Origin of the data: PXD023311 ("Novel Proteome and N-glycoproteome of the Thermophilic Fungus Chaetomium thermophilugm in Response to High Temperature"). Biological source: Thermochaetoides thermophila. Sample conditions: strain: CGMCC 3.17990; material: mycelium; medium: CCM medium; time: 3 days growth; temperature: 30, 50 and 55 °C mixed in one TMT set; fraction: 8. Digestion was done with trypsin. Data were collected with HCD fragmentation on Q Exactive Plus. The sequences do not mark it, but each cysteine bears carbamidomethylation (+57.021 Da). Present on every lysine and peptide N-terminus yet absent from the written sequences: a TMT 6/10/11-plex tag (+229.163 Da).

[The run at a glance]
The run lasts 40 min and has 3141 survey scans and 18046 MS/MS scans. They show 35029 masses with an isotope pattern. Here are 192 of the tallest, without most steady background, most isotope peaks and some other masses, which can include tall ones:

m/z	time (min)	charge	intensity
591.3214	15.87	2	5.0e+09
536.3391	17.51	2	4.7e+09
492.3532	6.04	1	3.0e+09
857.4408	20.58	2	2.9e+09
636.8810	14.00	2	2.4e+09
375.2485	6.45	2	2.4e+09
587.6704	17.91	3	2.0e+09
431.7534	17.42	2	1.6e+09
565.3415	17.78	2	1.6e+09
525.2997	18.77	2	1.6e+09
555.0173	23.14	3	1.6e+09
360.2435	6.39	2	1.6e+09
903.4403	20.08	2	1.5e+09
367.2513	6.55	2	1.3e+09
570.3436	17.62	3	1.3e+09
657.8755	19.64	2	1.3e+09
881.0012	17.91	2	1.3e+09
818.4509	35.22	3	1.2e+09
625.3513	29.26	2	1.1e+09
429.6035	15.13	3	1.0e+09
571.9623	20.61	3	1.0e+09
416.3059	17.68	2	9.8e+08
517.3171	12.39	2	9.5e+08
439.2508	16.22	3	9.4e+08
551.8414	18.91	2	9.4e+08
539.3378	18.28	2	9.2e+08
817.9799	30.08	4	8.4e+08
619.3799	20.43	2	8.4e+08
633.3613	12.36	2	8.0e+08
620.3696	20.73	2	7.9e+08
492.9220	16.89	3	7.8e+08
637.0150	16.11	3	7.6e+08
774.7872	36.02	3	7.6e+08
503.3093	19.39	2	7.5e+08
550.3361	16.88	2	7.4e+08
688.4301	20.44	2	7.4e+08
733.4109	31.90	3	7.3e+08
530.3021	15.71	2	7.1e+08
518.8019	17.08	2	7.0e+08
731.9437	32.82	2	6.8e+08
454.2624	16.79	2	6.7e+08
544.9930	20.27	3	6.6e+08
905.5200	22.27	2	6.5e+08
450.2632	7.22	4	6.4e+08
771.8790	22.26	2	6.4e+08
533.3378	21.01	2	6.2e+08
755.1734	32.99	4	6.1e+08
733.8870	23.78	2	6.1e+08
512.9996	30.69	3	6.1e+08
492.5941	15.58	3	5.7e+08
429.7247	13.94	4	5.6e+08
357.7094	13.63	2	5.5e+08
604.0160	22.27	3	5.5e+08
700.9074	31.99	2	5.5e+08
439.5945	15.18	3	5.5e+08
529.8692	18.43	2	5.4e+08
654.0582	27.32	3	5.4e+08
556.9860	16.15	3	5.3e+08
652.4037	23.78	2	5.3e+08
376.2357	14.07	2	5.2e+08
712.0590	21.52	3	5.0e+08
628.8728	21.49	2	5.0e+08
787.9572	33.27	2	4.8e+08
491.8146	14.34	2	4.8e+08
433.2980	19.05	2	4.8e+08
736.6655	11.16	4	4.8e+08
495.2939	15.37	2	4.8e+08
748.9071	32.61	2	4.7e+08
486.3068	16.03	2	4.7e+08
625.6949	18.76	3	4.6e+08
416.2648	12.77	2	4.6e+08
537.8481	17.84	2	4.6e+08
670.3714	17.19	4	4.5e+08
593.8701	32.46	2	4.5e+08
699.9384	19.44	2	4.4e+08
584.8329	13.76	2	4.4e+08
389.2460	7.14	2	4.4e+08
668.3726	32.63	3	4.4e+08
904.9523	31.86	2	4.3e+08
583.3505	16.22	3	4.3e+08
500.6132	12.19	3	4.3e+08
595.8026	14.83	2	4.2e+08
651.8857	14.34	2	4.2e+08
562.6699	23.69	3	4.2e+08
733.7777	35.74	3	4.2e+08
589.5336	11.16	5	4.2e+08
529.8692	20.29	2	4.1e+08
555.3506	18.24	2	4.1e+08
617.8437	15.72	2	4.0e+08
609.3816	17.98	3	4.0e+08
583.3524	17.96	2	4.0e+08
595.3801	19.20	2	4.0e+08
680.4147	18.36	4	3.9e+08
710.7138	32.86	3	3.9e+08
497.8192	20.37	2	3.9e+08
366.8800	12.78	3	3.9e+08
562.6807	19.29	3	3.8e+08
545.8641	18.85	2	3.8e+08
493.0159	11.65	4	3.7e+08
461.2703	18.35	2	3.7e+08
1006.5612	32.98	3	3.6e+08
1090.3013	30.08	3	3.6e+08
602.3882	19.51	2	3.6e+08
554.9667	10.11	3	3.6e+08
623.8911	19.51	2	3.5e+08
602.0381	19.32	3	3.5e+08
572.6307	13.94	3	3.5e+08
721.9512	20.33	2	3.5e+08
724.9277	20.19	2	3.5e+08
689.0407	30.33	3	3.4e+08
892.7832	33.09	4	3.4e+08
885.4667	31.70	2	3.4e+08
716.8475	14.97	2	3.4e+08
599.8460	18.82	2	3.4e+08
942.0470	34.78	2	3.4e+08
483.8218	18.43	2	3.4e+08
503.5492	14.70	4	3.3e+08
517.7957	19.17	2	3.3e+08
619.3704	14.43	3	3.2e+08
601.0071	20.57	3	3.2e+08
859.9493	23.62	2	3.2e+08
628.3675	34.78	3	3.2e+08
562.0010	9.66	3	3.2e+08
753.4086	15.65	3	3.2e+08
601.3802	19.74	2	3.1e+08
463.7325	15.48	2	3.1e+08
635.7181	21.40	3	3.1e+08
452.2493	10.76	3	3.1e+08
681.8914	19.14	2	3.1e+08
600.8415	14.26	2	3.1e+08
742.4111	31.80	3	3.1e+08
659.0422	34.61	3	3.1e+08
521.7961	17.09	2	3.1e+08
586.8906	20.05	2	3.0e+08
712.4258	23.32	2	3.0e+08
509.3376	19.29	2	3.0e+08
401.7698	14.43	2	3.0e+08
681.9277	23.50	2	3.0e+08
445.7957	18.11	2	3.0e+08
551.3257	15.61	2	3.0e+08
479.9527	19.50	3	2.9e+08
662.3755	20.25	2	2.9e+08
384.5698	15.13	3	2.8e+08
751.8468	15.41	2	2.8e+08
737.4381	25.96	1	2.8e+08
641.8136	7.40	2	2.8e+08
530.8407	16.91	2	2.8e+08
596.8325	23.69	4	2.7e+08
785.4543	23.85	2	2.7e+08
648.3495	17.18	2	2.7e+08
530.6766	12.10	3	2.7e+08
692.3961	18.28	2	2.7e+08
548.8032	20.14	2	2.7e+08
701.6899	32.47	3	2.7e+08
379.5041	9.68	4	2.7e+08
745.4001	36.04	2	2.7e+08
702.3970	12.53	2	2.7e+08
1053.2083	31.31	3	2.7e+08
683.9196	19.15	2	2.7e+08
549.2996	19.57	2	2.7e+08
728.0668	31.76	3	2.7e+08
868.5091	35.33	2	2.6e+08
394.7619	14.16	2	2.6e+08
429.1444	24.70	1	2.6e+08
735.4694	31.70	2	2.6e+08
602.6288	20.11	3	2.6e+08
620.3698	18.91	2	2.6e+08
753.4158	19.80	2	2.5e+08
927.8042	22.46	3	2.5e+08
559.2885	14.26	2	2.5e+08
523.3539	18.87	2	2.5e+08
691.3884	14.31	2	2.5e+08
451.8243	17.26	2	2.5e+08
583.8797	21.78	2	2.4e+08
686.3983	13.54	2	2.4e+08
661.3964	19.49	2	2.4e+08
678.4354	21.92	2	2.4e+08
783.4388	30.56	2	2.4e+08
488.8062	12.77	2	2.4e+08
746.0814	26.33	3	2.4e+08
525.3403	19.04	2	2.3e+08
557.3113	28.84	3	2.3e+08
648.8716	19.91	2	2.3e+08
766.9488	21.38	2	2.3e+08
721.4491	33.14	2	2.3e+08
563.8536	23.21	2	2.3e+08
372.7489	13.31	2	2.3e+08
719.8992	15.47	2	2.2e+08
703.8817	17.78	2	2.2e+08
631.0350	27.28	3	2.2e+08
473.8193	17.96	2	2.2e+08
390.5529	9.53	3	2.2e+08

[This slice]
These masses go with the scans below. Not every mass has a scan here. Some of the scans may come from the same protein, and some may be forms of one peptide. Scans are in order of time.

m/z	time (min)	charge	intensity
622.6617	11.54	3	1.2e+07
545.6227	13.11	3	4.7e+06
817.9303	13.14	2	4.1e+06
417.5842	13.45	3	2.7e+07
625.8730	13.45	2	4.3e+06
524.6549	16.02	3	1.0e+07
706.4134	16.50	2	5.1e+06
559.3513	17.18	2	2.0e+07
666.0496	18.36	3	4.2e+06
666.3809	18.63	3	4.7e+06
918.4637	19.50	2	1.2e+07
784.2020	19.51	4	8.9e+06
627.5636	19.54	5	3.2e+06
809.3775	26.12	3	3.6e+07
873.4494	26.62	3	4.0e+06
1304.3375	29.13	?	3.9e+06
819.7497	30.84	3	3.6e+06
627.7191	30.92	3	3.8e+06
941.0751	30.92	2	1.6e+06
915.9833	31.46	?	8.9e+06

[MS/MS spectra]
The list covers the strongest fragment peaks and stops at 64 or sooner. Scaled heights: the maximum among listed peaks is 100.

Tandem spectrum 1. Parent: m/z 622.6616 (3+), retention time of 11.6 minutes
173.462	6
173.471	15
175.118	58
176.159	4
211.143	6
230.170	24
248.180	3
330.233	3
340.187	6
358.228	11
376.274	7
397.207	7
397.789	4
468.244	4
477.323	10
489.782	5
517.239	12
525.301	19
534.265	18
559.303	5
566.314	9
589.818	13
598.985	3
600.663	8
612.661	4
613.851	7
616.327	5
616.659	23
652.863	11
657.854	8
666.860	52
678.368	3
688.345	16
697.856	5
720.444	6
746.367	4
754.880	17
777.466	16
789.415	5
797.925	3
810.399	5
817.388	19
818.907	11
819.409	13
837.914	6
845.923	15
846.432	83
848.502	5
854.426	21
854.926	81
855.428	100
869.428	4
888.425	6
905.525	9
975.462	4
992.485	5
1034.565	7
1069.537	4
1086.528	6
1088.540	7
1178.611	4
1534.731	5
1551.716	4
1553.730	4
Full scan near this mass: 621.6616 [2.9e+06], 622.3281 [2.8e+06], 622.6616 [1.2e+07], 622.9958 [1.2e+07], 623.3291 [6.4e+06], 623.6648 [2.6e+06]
Matches:
1. QNSEEASKPFDR - 99%
Fragment ions: 175.118 is y1; 230.170 is whole tag; 330.233 is a1; 358.228 is b1; 489.782 is y6++; 517.239 is y4-NH3; 525.301 is y7++; 534.265 is y4; 559.303 is b3; 589.818 is y8++; 616.659 is precursor-H2O+++; 657.854 is b8-H2O++; 666.860 is b8++; 688.345 is b4; 697.856 is y10++; 746.367 is y11-NH3++; 754.880 is y11++; 817.388 is b5; 837.914 is b11-NH3++; 846.432 is b11++; 888.425 is b6; 975.462 is b7

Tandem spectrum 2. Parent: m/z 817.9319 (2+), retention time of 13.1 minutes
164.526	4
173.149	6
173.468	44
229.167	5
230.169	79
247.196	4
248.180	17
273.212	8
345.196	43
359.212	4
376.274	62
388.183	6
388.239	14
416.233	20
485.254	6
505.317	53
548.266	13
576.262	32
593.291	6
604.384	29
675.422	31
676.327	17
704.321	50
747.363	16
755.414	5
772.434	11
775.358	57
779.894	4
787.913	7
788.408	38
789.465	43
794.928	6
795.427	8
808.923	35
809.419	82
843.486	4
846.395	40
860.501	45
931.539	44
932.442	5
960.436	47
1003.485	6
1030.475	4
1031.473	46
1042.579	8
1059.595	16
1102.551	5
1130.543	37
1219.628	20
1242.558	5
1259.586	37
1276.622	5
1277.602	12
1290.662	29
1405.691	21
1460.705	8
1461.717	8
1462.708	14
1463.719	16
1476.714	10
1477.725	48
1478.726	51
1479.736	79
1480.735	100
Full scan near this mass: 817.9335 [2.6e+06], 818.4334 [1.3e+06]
Matches:
1. DACQAANAVEK - 99%
Fragment ions: 230.169 is whole tag; 345.196 is b1; 376.274 is y1; 388.239 is a2; 416.233 is b2; 505.317 is y2; 548.266 is a3; 576.262 is b3; 604.384 is y3; 675.422 is y4; 676.327 is a4; 704.321 is b4; 747.363 is a5; 772.434 is y5-NH3; 775.358 is b5; 789.465 is y5; 808.923 is precursor-H2O++; 809.419 is precursor-NH3++; 846.395 is b6; 860.501 is y6; 931.539 is y7; 932.442 is a7; 960.436 is b7; 1003.485 is a8; 1031.473 is b8; 1042.579 is y8-NH3; 1059.595 is y8; 1102.551 is a9; 1130.543 is b9; 1219.628 is y9; 1242.558 is b10-NH3; 1259.586 is b10; 1290.662 is y10

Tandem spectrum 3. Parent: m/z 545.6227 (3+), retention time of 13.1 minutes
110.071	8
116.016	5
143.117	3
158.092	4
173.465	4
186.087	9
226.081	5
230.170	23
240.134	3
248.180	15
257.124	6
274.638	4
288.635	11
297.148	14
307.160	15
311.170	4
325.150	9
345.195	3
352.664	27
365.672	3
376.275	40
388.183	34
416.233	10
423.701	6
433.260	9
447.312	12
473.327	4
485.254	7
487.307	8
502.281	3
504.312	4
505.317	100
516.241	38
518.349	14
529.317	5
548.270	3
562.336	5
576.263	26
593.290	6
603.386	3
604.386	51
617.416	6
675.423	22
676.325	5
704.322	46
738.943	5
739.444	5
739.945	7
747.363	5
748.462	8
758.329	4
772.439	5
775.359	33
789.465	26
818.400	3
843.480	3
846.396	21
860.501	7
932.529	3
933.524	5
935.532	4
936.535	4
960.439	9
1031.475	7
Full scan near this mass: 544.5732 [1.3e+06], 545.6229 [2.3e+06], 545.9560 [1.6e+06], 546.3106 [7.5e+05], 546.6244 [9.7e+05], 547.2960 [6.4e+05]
Same neutral mass as scan 2, in a different charge state and at about the same time. The peaks in common include that scan's b7, b8, y1, y2, y3, y4, y5 and y6.
Matches:
1. DACQAANAVEK - 99%
Fragment ions: 158.092 is AN-CO internal; 186.087 is AN internal; 230.170 is whole tag; 257.124 is AAN internal; 345.195 is b1; 376.275 is y1; 416.233 is b2; 487.307 is y2-H2O; 505.317 is y2; 548.270 is a3; 576.263 is b3; 604.386 is y3; 675.423 is y4; 676.325 is a4; 704.322 is b4; 747.363 is a5; 758.329 is b5-NH3; 772.439 is y5-NH3; 775.359 is b5; 789.465 is y5; 818.400 is a6; 843.480 is y6-NH3; 846.396 is b6; 860.501 is y6; 960.439 is b7; 1031.475 is b8

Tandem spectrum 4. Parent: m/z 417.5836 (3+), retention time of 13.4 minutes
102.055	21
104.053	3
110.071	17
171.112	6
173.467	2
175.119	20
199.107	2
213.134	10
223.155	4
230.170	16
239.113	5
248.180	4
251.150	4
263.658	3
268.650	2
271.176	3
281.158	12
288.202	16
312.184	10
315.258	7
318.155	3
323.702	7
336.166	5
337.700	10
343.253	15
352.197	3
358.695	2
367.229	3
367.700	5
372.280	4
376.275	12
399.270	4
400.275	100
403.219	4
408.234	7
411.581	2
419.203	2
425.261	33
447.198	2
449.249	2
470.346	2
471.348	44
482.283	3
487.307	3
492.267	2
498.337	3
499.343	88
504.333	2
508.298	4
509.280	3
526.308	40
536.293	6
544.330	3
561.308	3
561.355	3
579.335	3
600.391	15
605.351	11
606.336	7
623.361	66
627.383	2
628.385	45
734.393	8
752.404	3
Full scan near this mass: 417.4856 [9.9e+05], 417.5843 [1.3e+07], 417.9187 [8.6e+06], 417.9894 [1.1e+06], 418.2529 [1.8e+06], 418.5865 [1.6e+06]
Matches:
1. LGVEPTHIR - 99%
Fragment ions: 102.055 is immonium E; 110.071 is immonium H; 171.112 is PT-CO internal; 175.119 is y1; 199.107 is PT internal; 213.134 is y3++; 223.155 is HI-CO internal; 230.170 is whole tag; 239.113 is TH internal; 251.150 is HI internal; 263.658 is y4++; 271.176 is y2-NH3; 288.202 is y2; 312.184 is y5++; 315.258 is a1; 318.155 is PTH-H2O internal; 336.166 is PTH internal; 343.253 is b1; 352.197 is THI internal; 367.700 is y6-H2O++; 372.280 is a2; 400.275 is b2; 408.234 is y3-NH3; 411.581 is precursor-H2O+++; 425.261 is y3; 449.249 is PTHI internal; 471.348 is a3; 499.343 is b3; 508.298 is y4-H2O; 509.280 is y4-NH3; 526.308 is y4; 600.391 is a4; 605.351 is y5-H2O; 606.336 is y5-NH3; 623.361 is y5; 628.385 is b4; 734.393 is y6-H2O; 752.404 is y6

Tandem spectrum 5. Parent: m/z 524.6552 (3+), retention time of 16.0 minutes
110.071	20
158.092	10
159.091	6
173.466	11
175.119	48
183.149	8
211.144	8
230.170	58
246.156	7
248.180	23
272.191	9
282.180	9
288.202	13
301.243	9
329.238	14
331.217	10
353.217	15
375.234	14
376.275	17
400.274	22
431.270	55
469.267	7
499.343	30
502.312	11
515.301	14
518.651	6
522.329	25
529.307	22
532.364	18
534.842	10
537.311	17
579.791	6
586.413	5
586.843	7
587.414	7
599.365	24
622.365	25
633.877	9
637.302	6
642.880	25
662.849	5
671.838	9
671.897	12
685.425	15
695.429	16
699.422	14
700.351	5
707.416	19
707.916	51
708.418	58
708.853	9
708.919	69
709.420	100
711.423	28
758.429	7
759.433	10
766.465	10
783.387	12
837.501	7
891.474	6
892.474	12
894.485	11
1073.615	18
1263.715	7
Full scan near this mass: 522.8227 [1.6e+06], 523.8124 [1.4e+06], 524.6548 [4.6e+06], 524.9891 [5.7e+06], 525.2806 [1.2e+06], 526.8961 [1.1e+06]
Matches:
1. VAVPDKESLR - 99%
Fragment ions: 158.092 is y1-NH3; 175.119 is y1; 230.170 is whole tag; 288.202 is y2; 301.243 is a1; 329.238 is b1; 375.234 is y3; 400.274 is b2; 431.270 is y5++; 499.343 is b3; 518.651 is precursor-H2O+++; 534.842 is b6++; 537.311 is y7++; 586.843 is y8++; 599.365 is b7++; 622.365 is y9++; 633.877 is b8-H2O++; 642.880 is b8++; 699.422 is b9++; 711.423 is b5; 1073.615 is y7

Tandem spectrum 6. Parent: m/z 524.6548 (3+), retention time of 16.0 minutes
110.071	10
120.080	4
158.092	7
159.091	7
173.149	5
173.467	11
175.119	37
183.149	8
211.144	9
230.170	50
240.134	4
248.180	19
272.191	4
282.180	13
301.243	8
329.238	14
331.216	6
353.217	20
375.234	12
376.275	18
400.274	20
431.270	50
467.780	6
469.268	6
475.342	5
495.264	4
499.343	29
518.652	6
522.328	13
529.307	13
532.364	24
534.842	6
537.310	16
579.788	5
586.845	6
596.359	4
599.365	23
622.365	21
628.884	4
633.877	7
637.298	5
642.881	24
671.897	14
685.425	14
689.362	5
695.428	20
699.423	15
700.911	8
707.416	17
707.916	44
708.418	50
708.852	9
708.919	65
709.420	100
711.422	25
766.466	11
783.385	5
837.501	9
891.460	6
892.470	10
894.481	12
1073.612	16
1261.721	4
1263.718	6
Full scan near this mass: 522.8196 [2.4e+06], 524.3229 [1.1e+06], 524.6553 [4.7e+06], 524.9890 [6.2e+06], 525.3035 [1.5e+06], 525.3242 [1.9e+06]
The same precursor as scan 5 and at about the same time. Shared peaks include scan 5's b9++, y1, y3, y5++, y7, y7++, y8++ and y9++.
Matches:
1. VAVPDKESLR - 99%
Fragment ions: 158.092 is y1-NH3; 175.119 is y1; 230.170 is whole tag; 301.243 is a1; 329.238 is b1; 375.234 is y3; 400.274 is b2; 431.270 is y5++; 499.343 is b3; 518.652 is precursor-H2O+++; 534.842 is b6++; 537.310 is y7++; 586.845 is y8++; 599.365 is b7++; 622.365 is y9++; 633.877 is b8-H2O++; 642.881 is b8++; 689.362 is DKES internal; 699.423 is b9++; 711.422 is b5; 1073.612 is y7

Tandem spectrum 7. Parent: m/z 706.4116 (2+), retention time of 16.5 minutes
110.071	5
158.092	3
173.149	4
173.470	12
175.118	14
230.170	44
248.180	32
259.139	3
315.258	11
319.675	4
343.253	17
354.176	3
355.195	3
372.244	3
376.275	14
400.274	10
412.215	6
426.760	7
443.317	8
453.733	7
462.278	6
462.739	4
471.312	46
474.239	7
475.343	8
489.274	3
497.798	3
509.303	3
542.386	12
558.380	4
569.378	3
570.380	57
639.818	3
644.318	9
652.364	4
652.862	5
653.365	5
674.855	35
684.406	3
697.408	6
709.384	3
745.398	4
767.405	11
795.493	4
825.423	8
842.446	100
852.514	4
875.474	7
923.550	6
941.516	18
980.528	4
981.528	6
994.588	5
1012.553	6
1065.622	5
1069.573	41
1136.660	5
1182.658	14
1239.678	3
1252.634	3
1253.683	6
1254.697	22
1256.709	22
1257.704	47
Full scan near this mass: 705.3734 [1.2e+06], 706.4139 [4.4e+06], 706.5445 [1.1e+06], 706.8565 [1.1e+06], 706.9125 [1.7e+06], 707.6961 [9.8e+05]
Matches:
1. LGAVPGAGAAAATR - 99%
Fragment ions: 158.092 is y1-NH3; 175.118 is y1; 230.170 is whole tag; 259.139 is y2-NH3; 315.258 is a1; 343.253 is b1; 354.176 is PGAGA internal; 400.274 is b2; 443.317 is a3; 471.312 is b3; 489.274 is y5; 542.386 is a4; 570.380 is b4; 697.408 is precursor-H2O++; 745.398 is y9; 795.493 is b7; 825.423 is y10-NH3; 842.446 is y10; 852.514 is b8; 923.550 is b9; 941.516 is y11; 994.588 is b10; 1012.553 is y12; 1065.622 is b11; 1069.573 is y13; 1136.660 is b12

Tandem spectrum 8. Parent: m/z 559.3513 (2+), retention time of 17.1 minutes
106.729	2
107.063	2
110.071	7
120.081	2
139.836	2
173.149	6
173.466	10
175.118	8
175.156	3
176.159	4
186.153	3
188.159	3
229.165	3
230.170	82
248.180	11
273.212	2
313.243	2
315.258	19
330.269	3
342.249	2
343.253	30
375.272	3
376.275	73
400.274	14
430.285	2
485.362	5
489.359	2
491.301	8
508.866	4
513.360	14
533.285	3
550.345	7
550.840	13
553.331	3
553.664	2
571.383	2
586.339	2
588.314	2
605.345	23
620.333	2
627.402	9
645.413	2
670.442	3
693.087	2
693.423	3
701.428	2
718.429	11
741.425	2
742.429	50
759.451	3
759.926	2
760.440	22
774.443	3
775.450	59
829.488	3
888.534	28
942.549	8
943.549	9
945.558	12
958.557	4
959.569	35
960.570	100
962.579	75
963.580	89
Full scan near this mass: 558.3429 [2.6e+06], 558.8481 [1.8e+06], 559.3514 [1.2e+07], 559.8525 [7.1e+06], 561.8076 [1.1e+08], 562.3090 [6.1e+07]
Matches:
1. LGLGGDK - 95%
Fragment ions: 230.170 is whole tag; 315.258 is a1; 343.253 is b1; 376.275 is y1; 400.274 is b2; 485.362 is a3; 491.301 is y2; 513.360 is b3; 550.345 is precursor-H2O++; 550.840 is precursor-NH3++; 588.314 is y4-NH3; 605.345 is y4; 627.402 is b5; 718.429 is y5; 742.429 is b6; 775.450 is y6

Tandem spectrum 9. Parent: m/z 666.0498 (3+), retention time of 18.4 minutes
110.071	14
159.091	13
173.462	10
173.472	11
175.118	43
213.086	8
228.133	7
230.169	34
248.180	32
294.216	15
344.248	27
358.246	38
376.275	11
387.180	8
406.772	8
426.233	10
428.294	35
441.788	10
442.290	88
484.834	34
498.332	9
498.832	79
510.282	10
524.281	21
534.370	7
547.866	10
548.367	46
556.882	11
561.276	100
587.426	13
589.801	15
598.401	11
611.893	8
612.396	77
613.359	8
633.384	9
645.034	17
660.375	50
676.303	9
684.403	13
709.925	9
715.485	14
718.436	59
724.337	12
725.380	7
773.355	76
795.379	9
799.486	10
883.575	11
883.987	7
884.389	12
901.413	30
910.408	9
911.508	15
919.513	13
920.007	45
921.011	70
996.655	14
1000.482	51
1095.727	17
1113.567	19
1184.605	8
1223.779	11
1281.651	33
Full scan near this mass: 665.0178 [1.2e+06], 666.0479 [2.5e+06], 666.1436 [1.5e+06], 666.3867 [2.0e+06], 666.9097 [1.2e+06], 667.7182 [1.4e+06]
Matches:
1. KQPAIVQPDWAER - 99%
Fragment ions: 159.091 is immonium W; 175.118 is y1; 213.086 is PD internal; 228.133 is VQ internal; 230.169 is whole tag; 294.216 is b1++; 358.246 is b2++; 387.180 is y6++; 406.772 is b3++; 442.290 is b4++; 498.832 is b5++; 548.367 is b6++; 561.276 is y4; 587.426 is b1; 612.396 is b7++; 660.375 is precursor-NH3+++; 676.303 is y5; 709.925 is b9-NH3++; 715.485 is b2; 718.436 is b9++; 773.355 is y6; 883.575 is b4; 884.389 is y7-NH3; 901.413 is y7; 911.508 is b12++; 996.655 is b5; 1000.482 is y8; 1095.727 is b6; 1113.567 is y9; 1184.605 is y10; 1223.779 is b7; 1281.651 is y11

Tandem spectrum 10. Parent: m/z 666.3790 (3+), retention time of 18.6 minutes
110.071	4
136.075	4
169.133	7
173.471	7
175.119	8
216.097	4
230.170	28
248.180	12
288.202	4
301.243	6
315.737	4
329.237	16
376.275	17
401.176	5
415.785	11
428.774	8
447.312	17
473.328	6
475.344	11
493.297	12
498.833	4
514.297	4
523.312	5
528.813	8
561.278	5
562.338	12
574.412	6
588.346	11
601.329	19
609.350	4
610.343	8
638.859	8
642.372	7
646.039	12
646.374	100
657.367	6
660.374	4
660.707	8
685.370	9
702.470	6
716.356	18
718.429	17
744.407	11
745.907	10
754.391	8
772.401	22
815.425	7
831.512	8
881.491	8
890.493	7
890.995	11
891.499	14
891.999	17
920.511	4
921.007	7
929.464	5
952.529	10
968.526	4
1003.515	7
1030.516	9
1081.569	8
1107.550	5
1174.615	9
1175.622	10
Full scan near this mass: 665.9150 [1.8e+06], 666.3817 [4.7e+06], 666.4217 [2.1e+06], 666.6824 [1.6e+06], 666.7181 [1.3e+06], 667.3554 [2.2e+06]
Matches: unassigned

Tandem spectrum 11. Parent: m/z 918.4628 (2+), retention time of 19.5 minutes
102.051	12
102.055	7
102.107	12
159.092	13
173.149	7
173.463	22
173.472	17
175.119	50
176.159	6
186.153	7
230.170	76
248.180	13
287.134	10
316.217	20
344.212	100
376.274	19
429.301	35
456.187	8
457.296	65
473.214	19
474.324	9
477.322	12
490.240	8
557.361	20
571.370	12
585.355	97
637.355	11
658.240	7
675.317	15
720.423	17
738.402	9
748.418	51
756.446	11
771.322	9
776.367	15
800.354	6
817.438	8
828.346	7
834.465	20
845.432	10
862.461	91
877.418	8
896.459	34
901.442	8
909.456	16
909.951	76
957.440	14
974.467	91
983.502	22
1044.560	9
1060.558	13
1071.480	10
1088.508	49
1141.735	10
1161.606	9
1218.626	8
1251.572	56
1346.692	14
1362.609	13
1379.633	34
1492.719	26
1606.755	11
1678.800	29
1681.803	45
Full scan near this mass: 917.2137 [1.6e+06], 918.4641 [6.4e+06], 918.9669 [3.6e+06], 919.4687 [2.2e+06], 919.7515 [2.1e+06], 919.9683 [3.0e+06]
Matches:
1. NLQYNPTTGQWER - 99%
Fragment ions: 102.055 is immonium E; 159.092 is immonium W; 175.119 is y1; 230.170 is whole tag; 287.134 is y2-NH3; 316.217 is a1; 344.212 is b1; 429.301 is a2; 457.296 is b2; 473.214 is y3-NH3; 490.240 is y3; 557.361 is a3; 585.355 is b3; 675.317 is y5; 720.423 is a4; 748.418 is b4; 776.367 is y6; 834.465 is a5; 845.432 is b5-NH3; 862.461 is b5; 877.418 is y7; 909.456 is precursor-H2O++; 909.951 is precursor-NH3++; 957.440 is y8-NH3; 974.467 is y8; 1060.558 is b7; 1071.480 is y9-NH3; 1088.508 is y9; 1161.606 is b8; 1218.626 is b9; 1251.572 is y10; 1346.692 is b10; 1362.609 is y11-NH3; 1379.633 is y11; 1492.719 is y12

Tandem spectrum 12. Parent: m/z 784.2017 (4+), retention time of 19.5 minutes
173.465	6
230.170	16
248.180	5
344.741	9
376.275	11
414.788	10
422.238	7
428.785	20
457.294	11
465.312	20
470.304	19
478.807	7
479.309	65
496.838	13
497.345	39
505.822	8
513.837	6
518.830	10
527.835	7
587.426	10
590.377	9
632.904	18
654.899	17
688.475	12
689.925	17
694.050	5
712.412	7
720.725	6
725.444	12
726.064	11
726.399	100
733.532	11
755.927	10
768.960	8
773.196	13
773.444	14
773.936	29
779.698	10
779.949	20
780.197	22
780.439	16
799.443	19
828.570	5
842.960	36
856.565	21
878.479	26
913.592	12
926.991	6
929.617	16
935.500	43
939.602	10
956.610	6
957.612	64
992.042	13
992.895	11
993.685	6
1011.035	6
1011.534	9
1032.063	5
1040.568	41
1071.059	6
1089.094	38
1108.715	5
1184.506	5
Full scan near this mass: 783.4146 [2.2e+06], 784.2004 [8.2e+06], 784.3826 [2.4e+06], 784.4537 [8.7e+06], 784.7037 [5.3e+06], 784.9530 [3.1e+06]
Matches:
1. KTPATPPINASSSDEADFIKK - 99%
Fragment ions: 230.170 is whole tag; 344.741 is b2++; 376.275 is y1; 422.238 is PPIN internal; 428.785 is b4++; 470.304 is b5-H2O++; 479.309 is b5++; 497.345 is y4++; 518.830 is b6-H2O++; 527.835 is b6++; 587.426 is b1; 590.377 is y6++; 632.904 is b8++; 654.899 is y7++; 688.475 is b2; 689.925 is b9++; 694.050 is y15+++; 712.412 is y8++; 725.444 is b10++; 726.399 is y16+++; 733.532 is y2; 755.927 is y9++; 768.960 is b11++; 779.698 is precursor-H2O++++; 779.949 is precursor-NH3++++; 780.197 is precursor-NH3++++ isotope; 799.443 is y10++; 828.570 is a4; 842.960 is y11++; 856.565 is b4; 878.479 is y12++; 926.991 is y13-NH3++; 929.617 is a5; 935.500 is y13++; 939.602 is b5-H2O; 957.612 is b5; 992.042 is y14++; 993.685 is y4; 1032.063 is y15-NH3++; 1040.568 is y15++; 1071.059 is b17++; 1089.094 is y16++; 1108.715 is y5

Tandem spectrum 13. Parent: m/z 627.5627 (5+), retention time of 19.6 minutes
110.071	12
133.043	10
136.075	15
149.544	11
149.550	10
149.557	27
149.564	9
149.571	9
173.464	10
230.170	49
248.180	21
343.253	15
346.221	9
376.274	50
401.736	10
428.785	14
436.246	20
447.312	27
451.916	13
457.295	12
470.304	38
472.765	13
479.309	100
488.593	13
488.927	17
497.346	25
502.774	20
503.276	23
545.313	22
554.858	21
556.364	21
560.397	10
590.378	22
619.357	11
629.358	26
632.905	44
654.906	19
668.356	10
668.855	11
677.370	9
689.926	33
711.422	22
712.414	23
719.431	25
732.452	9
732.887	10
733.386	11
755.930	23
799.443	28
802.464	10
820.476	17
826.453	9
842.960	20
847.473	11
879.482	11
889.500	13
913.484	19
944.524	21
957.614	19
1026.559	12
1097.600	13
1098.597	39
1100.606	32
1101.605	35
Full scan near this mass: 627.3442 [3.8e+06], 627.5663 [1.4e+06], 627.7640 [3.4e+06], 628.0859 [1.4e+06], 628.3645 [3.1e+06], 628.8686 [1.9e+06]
The same neutral mass as scan 12, at another charge and at about the same time. The peaks in common include scan 12's y1, y4++, y6++, y7++, y8++, y9++, y10++ and y11++.
Matches:
1. KTPATPPINASSSDEADFIKK - 99%
Fragment ions: 230.170 is whole tag; 376.274 is y1; 428.785 is b4++; 470.304 is b5-H2O++; 479.309 is b5++; 497.346 is y4++; 554.858 is y5++; 590.378 is y6++; 632.905 is b8++; 654.906 is y7++; 689.926 is b9++; 712.414 is y8++; 755.930 is y9++; 799.443 is y10++; 842.960 is y11++; 847.473 is b13-NH3++; 957.614 is b5

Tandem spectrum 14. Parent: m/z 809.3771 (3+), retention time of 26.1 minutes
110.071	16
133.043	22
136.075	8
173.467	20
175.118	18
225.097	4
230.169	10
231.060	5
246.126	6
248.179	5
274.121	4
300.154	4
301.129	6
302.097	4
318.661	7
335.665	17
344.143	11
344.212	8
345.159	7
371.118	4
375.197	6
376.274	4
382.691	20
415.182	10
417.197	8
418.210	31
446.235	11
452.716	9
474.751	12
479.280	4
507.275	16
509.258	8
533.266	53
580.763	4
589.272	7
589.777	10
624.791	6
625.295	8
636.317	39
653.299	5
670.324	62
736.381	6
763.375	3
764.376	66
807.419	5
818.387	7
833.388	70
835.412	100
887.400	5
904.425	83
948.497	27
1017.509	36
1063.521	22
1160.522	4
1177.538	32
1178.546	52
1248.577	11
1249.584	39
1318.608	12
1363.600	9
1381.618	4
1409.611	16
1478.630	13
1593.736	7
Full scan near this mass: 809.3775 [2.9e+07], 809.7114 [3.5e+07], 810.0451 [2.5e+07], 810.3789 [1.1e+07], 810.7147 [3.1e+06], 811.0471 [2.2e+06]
Matches:
1. NYEQALDDACLAYHSAAER - 99%
Fragment ions: 110.071 is immonium H; 133.043 is immonium C(cam); 136.075 is immonium Y; 175.118 is y1; 225.097 is HS internal; 230.169 is whole tag; 231.060 is DD internal; 246.126 is CL-CO internal; 274.121 is CL internal; 300.154 is ALD internal; 301.129 is YH internal; 302.097 is DDA internal; 335.665 is y6++; 344.143 is LDD internal; 344.212 is b1; 345.159 is ACL internal; 375.197 is y3; 415.182 is ALDD internal; 417.197 is y7++; 446.235 is y4; 452.716 is y8++; 479.280 is a2; 507.275 is b2; 509.258 is y9++; 533.266 is y5; 580.763 is y10-NH3++; 589.272 is y10++; 589.777 is y10++ isotope; 624.791 is y11++; 625.295 is y11++ isotope; 636.317 is b3; 653.299 is y6-NH3; 670.324 is y6; 736.381 is a4; 764.376 is b4; 807.419 is a5; 818.387 is b5-NH3; 833.388 is y7; 835.412 is b5; 887.400 is y8-NH3; 904.425 is y8; 948.497 is b6; 1017.509 is y9; 1063.521 is b7; 1177.538 is y10; 1178.546 is b8; 1248.577 is y11; 1249.584 is b9; 1363.600 is y12; 1381.618 is a10; 1409.611 is b10; 1478.630 is y13; 1593.736 is b12

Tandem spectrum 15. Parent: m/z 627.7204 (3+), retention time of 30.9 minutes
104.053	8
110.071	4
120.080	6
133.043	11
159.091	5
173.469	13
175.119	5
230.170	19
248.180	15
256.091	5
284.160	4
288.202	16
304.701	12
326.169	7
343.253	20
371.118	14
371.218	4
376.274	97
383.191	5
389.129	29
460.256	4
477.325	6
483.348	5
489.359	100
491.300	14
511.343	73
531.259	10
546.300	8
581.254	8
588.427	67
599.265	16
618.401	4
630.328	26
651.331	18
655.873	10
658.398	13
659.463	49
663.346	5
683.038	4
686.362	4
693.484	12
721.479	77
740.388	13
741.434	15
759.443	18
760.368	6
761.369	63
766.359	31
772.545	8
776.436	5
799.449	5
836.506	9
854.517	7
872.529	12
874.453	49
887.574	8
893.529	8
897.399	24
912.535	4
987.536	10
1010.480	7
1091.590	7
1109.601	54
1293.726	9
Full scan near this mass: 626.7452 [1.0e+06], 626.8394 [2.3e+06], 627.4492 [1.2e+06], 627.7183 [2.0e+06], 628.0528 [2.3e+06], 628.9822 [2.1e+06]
Matches:
1. LPAPIN[+0.9840]GTDLAVLK - 99%
Fragment ions: 230.170 is whole tag; 326.169 is PIN[+0.9840] internal; 343.253 is b1; 376.274 is y1; 383.191 is PIN[+0.9840]G internal; 389.129 is N[+0.9840]GTD internal; 483.348 is a3; 489.359 is y2; 511.343 is b3; 588.427 is y3; 599.265 is PIN[+0.9840]GTD internal; 659.463 is y4; 693.484 is a5; 721.479 is b5; 772.545 is y5; 836.506 is b6; 887.574 is y6; 893.529 is b7; 1091.590 is b9-H2O; 1109.601 is b9; 1293.726 is b11

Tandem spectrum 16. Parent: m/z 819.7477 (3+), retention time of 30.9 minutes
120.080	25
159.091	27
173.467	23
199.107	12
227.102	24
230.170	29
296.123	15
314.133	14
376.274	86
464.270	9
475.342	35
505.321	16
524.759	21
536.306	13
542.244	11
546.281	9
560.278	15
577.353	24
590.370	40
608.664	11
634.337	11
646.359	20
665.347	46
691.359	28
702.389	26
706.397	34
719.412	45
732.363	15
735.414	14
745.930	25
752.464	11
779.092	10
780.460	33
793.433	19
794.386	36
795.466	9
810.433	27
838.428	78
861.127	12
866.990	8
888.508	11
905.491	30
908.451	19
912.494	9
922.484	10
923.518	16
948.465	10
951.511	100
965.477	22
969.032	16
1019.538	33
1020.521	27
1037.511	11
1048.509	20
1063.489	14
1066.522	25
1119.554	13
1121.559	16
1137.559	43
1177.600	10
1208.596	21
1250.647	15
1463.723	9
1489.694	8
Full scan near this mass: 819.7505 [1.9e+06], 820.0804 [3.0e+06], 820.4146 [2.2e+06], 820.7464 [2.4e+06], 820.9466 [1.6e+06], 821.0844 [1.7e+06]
Matches:
1. SFIESNGTALSTDWEDVK - 90%
Fragment ions: 120.080 is immonium F; 159.091 is immonium W; 230.170 is whole tag; 376.274 is y1; 464.270 is b2; 475.342 is y2; 577.353 is b3; 590.370 is y3; 702.389 is y4-NH3; 706.397 is b4; 719.412 is y4; 793.433 is b5; 905.491 is y5; 1020.521 is y6; 1048.509 is b8-NH3; 1119.554 is b9-NH3; 1121.559 is y7; 1208.596 is y8

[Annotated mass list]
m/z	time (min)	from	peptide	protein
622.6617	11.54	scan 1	QNSEEASKPFDR	ubiquitinyl hydrolase 1 (G0SF90)
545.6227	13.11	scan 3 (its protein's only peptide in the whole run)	DACQAANAVEK	Uncharacterized protein (G0SBP7) (rests on one peptide)
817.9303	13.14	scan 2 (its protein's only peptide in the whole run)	DACQAANAVEK	Uncharacterized protein (G0SBP7) (rests on one peptide)
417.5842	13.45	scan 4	LGVEPTHIR	ubiquitinyl hydrolase 1 (G0SF90)
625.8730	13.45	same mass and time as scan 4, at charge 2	LGVEPTHIR	ubiquitinyl hydrolase 1 (G0SF90)
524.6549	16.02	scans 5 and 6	VAVPDKESLR	non-specific serine/threonine protein kinase (G0S5N5)
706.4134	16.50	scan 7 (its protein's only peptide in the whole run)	LGAVPGAGAAAATR	Uncharacterized protein (G0SB79) (rests on one peptide)
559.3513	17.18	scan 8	LGLGGDK	ubiquitinyl hydrolase 1 (G0SF90)
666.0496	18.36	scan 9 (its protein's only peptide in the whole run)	KQPAIVQPDWAER	AP-2 complex subunit alpha (G0RY58) (rests on one peptide)
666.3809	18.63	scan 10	no label	-
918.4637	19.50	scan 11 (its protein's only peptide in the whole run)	NLQYNPTTGQWER	HT_0057260 (rests on one peptide)
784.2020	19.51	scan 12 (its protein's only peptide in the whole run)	KTPATPPINASSSDEADFIKK	ATP synthase subunit K, mitochondrial (G0S7L8) (rests on one peptide)
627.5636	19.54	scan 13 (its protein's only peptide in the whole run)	KTPATPPINASSSDEADFIKK	ATP synthase subunit K, mitochondrial (G0S7L8) (rests on one peptide)
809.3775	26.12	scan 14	NYEQALDDACLAYHSAAER	Uncharacterized protein (G0SHA3)
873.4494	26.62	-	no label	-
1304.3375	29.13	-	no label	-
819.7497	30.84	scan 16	SFIESNGTALSTDWEDVK	Uncharacterized protein (G0SHA3)
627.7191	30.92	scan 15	LPAPIN[+0.9840]GTDLAVLK	non-specific serine/threonine protein kinase (G0S5N5)
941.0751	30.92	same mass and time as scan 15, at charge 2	LPAPIN[+0.9840]GTDLAVLK	non-specific serine/threonine protein kinase (G0S5N5)
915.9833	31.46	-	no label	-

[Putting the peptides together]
- Scans 1, 4 and 8: 3 peptides of ubiquitinyl hydrolase 1 (CTHT_0061210, G0SF90, Chaetomium thermophilum). These scans cover residues 850-868 and 923-931 of its 1195 residues.
- Scans 5, 6 and 15: 2 peptides of non-specific serine/threonine protein kinase (CTHT_0024900, G0S5N5, Chaetomium thermophilum). These scans cover residues 86-99 and 101-110 of its 1102 residues.
- Scans 14 and 16: 2 peptides of Uncharacterized protein (CTHT_0069290, G0SHA3, Chaetomium thermophilum). These scans cover residues 51-69 and 443-460 of its 479 residues.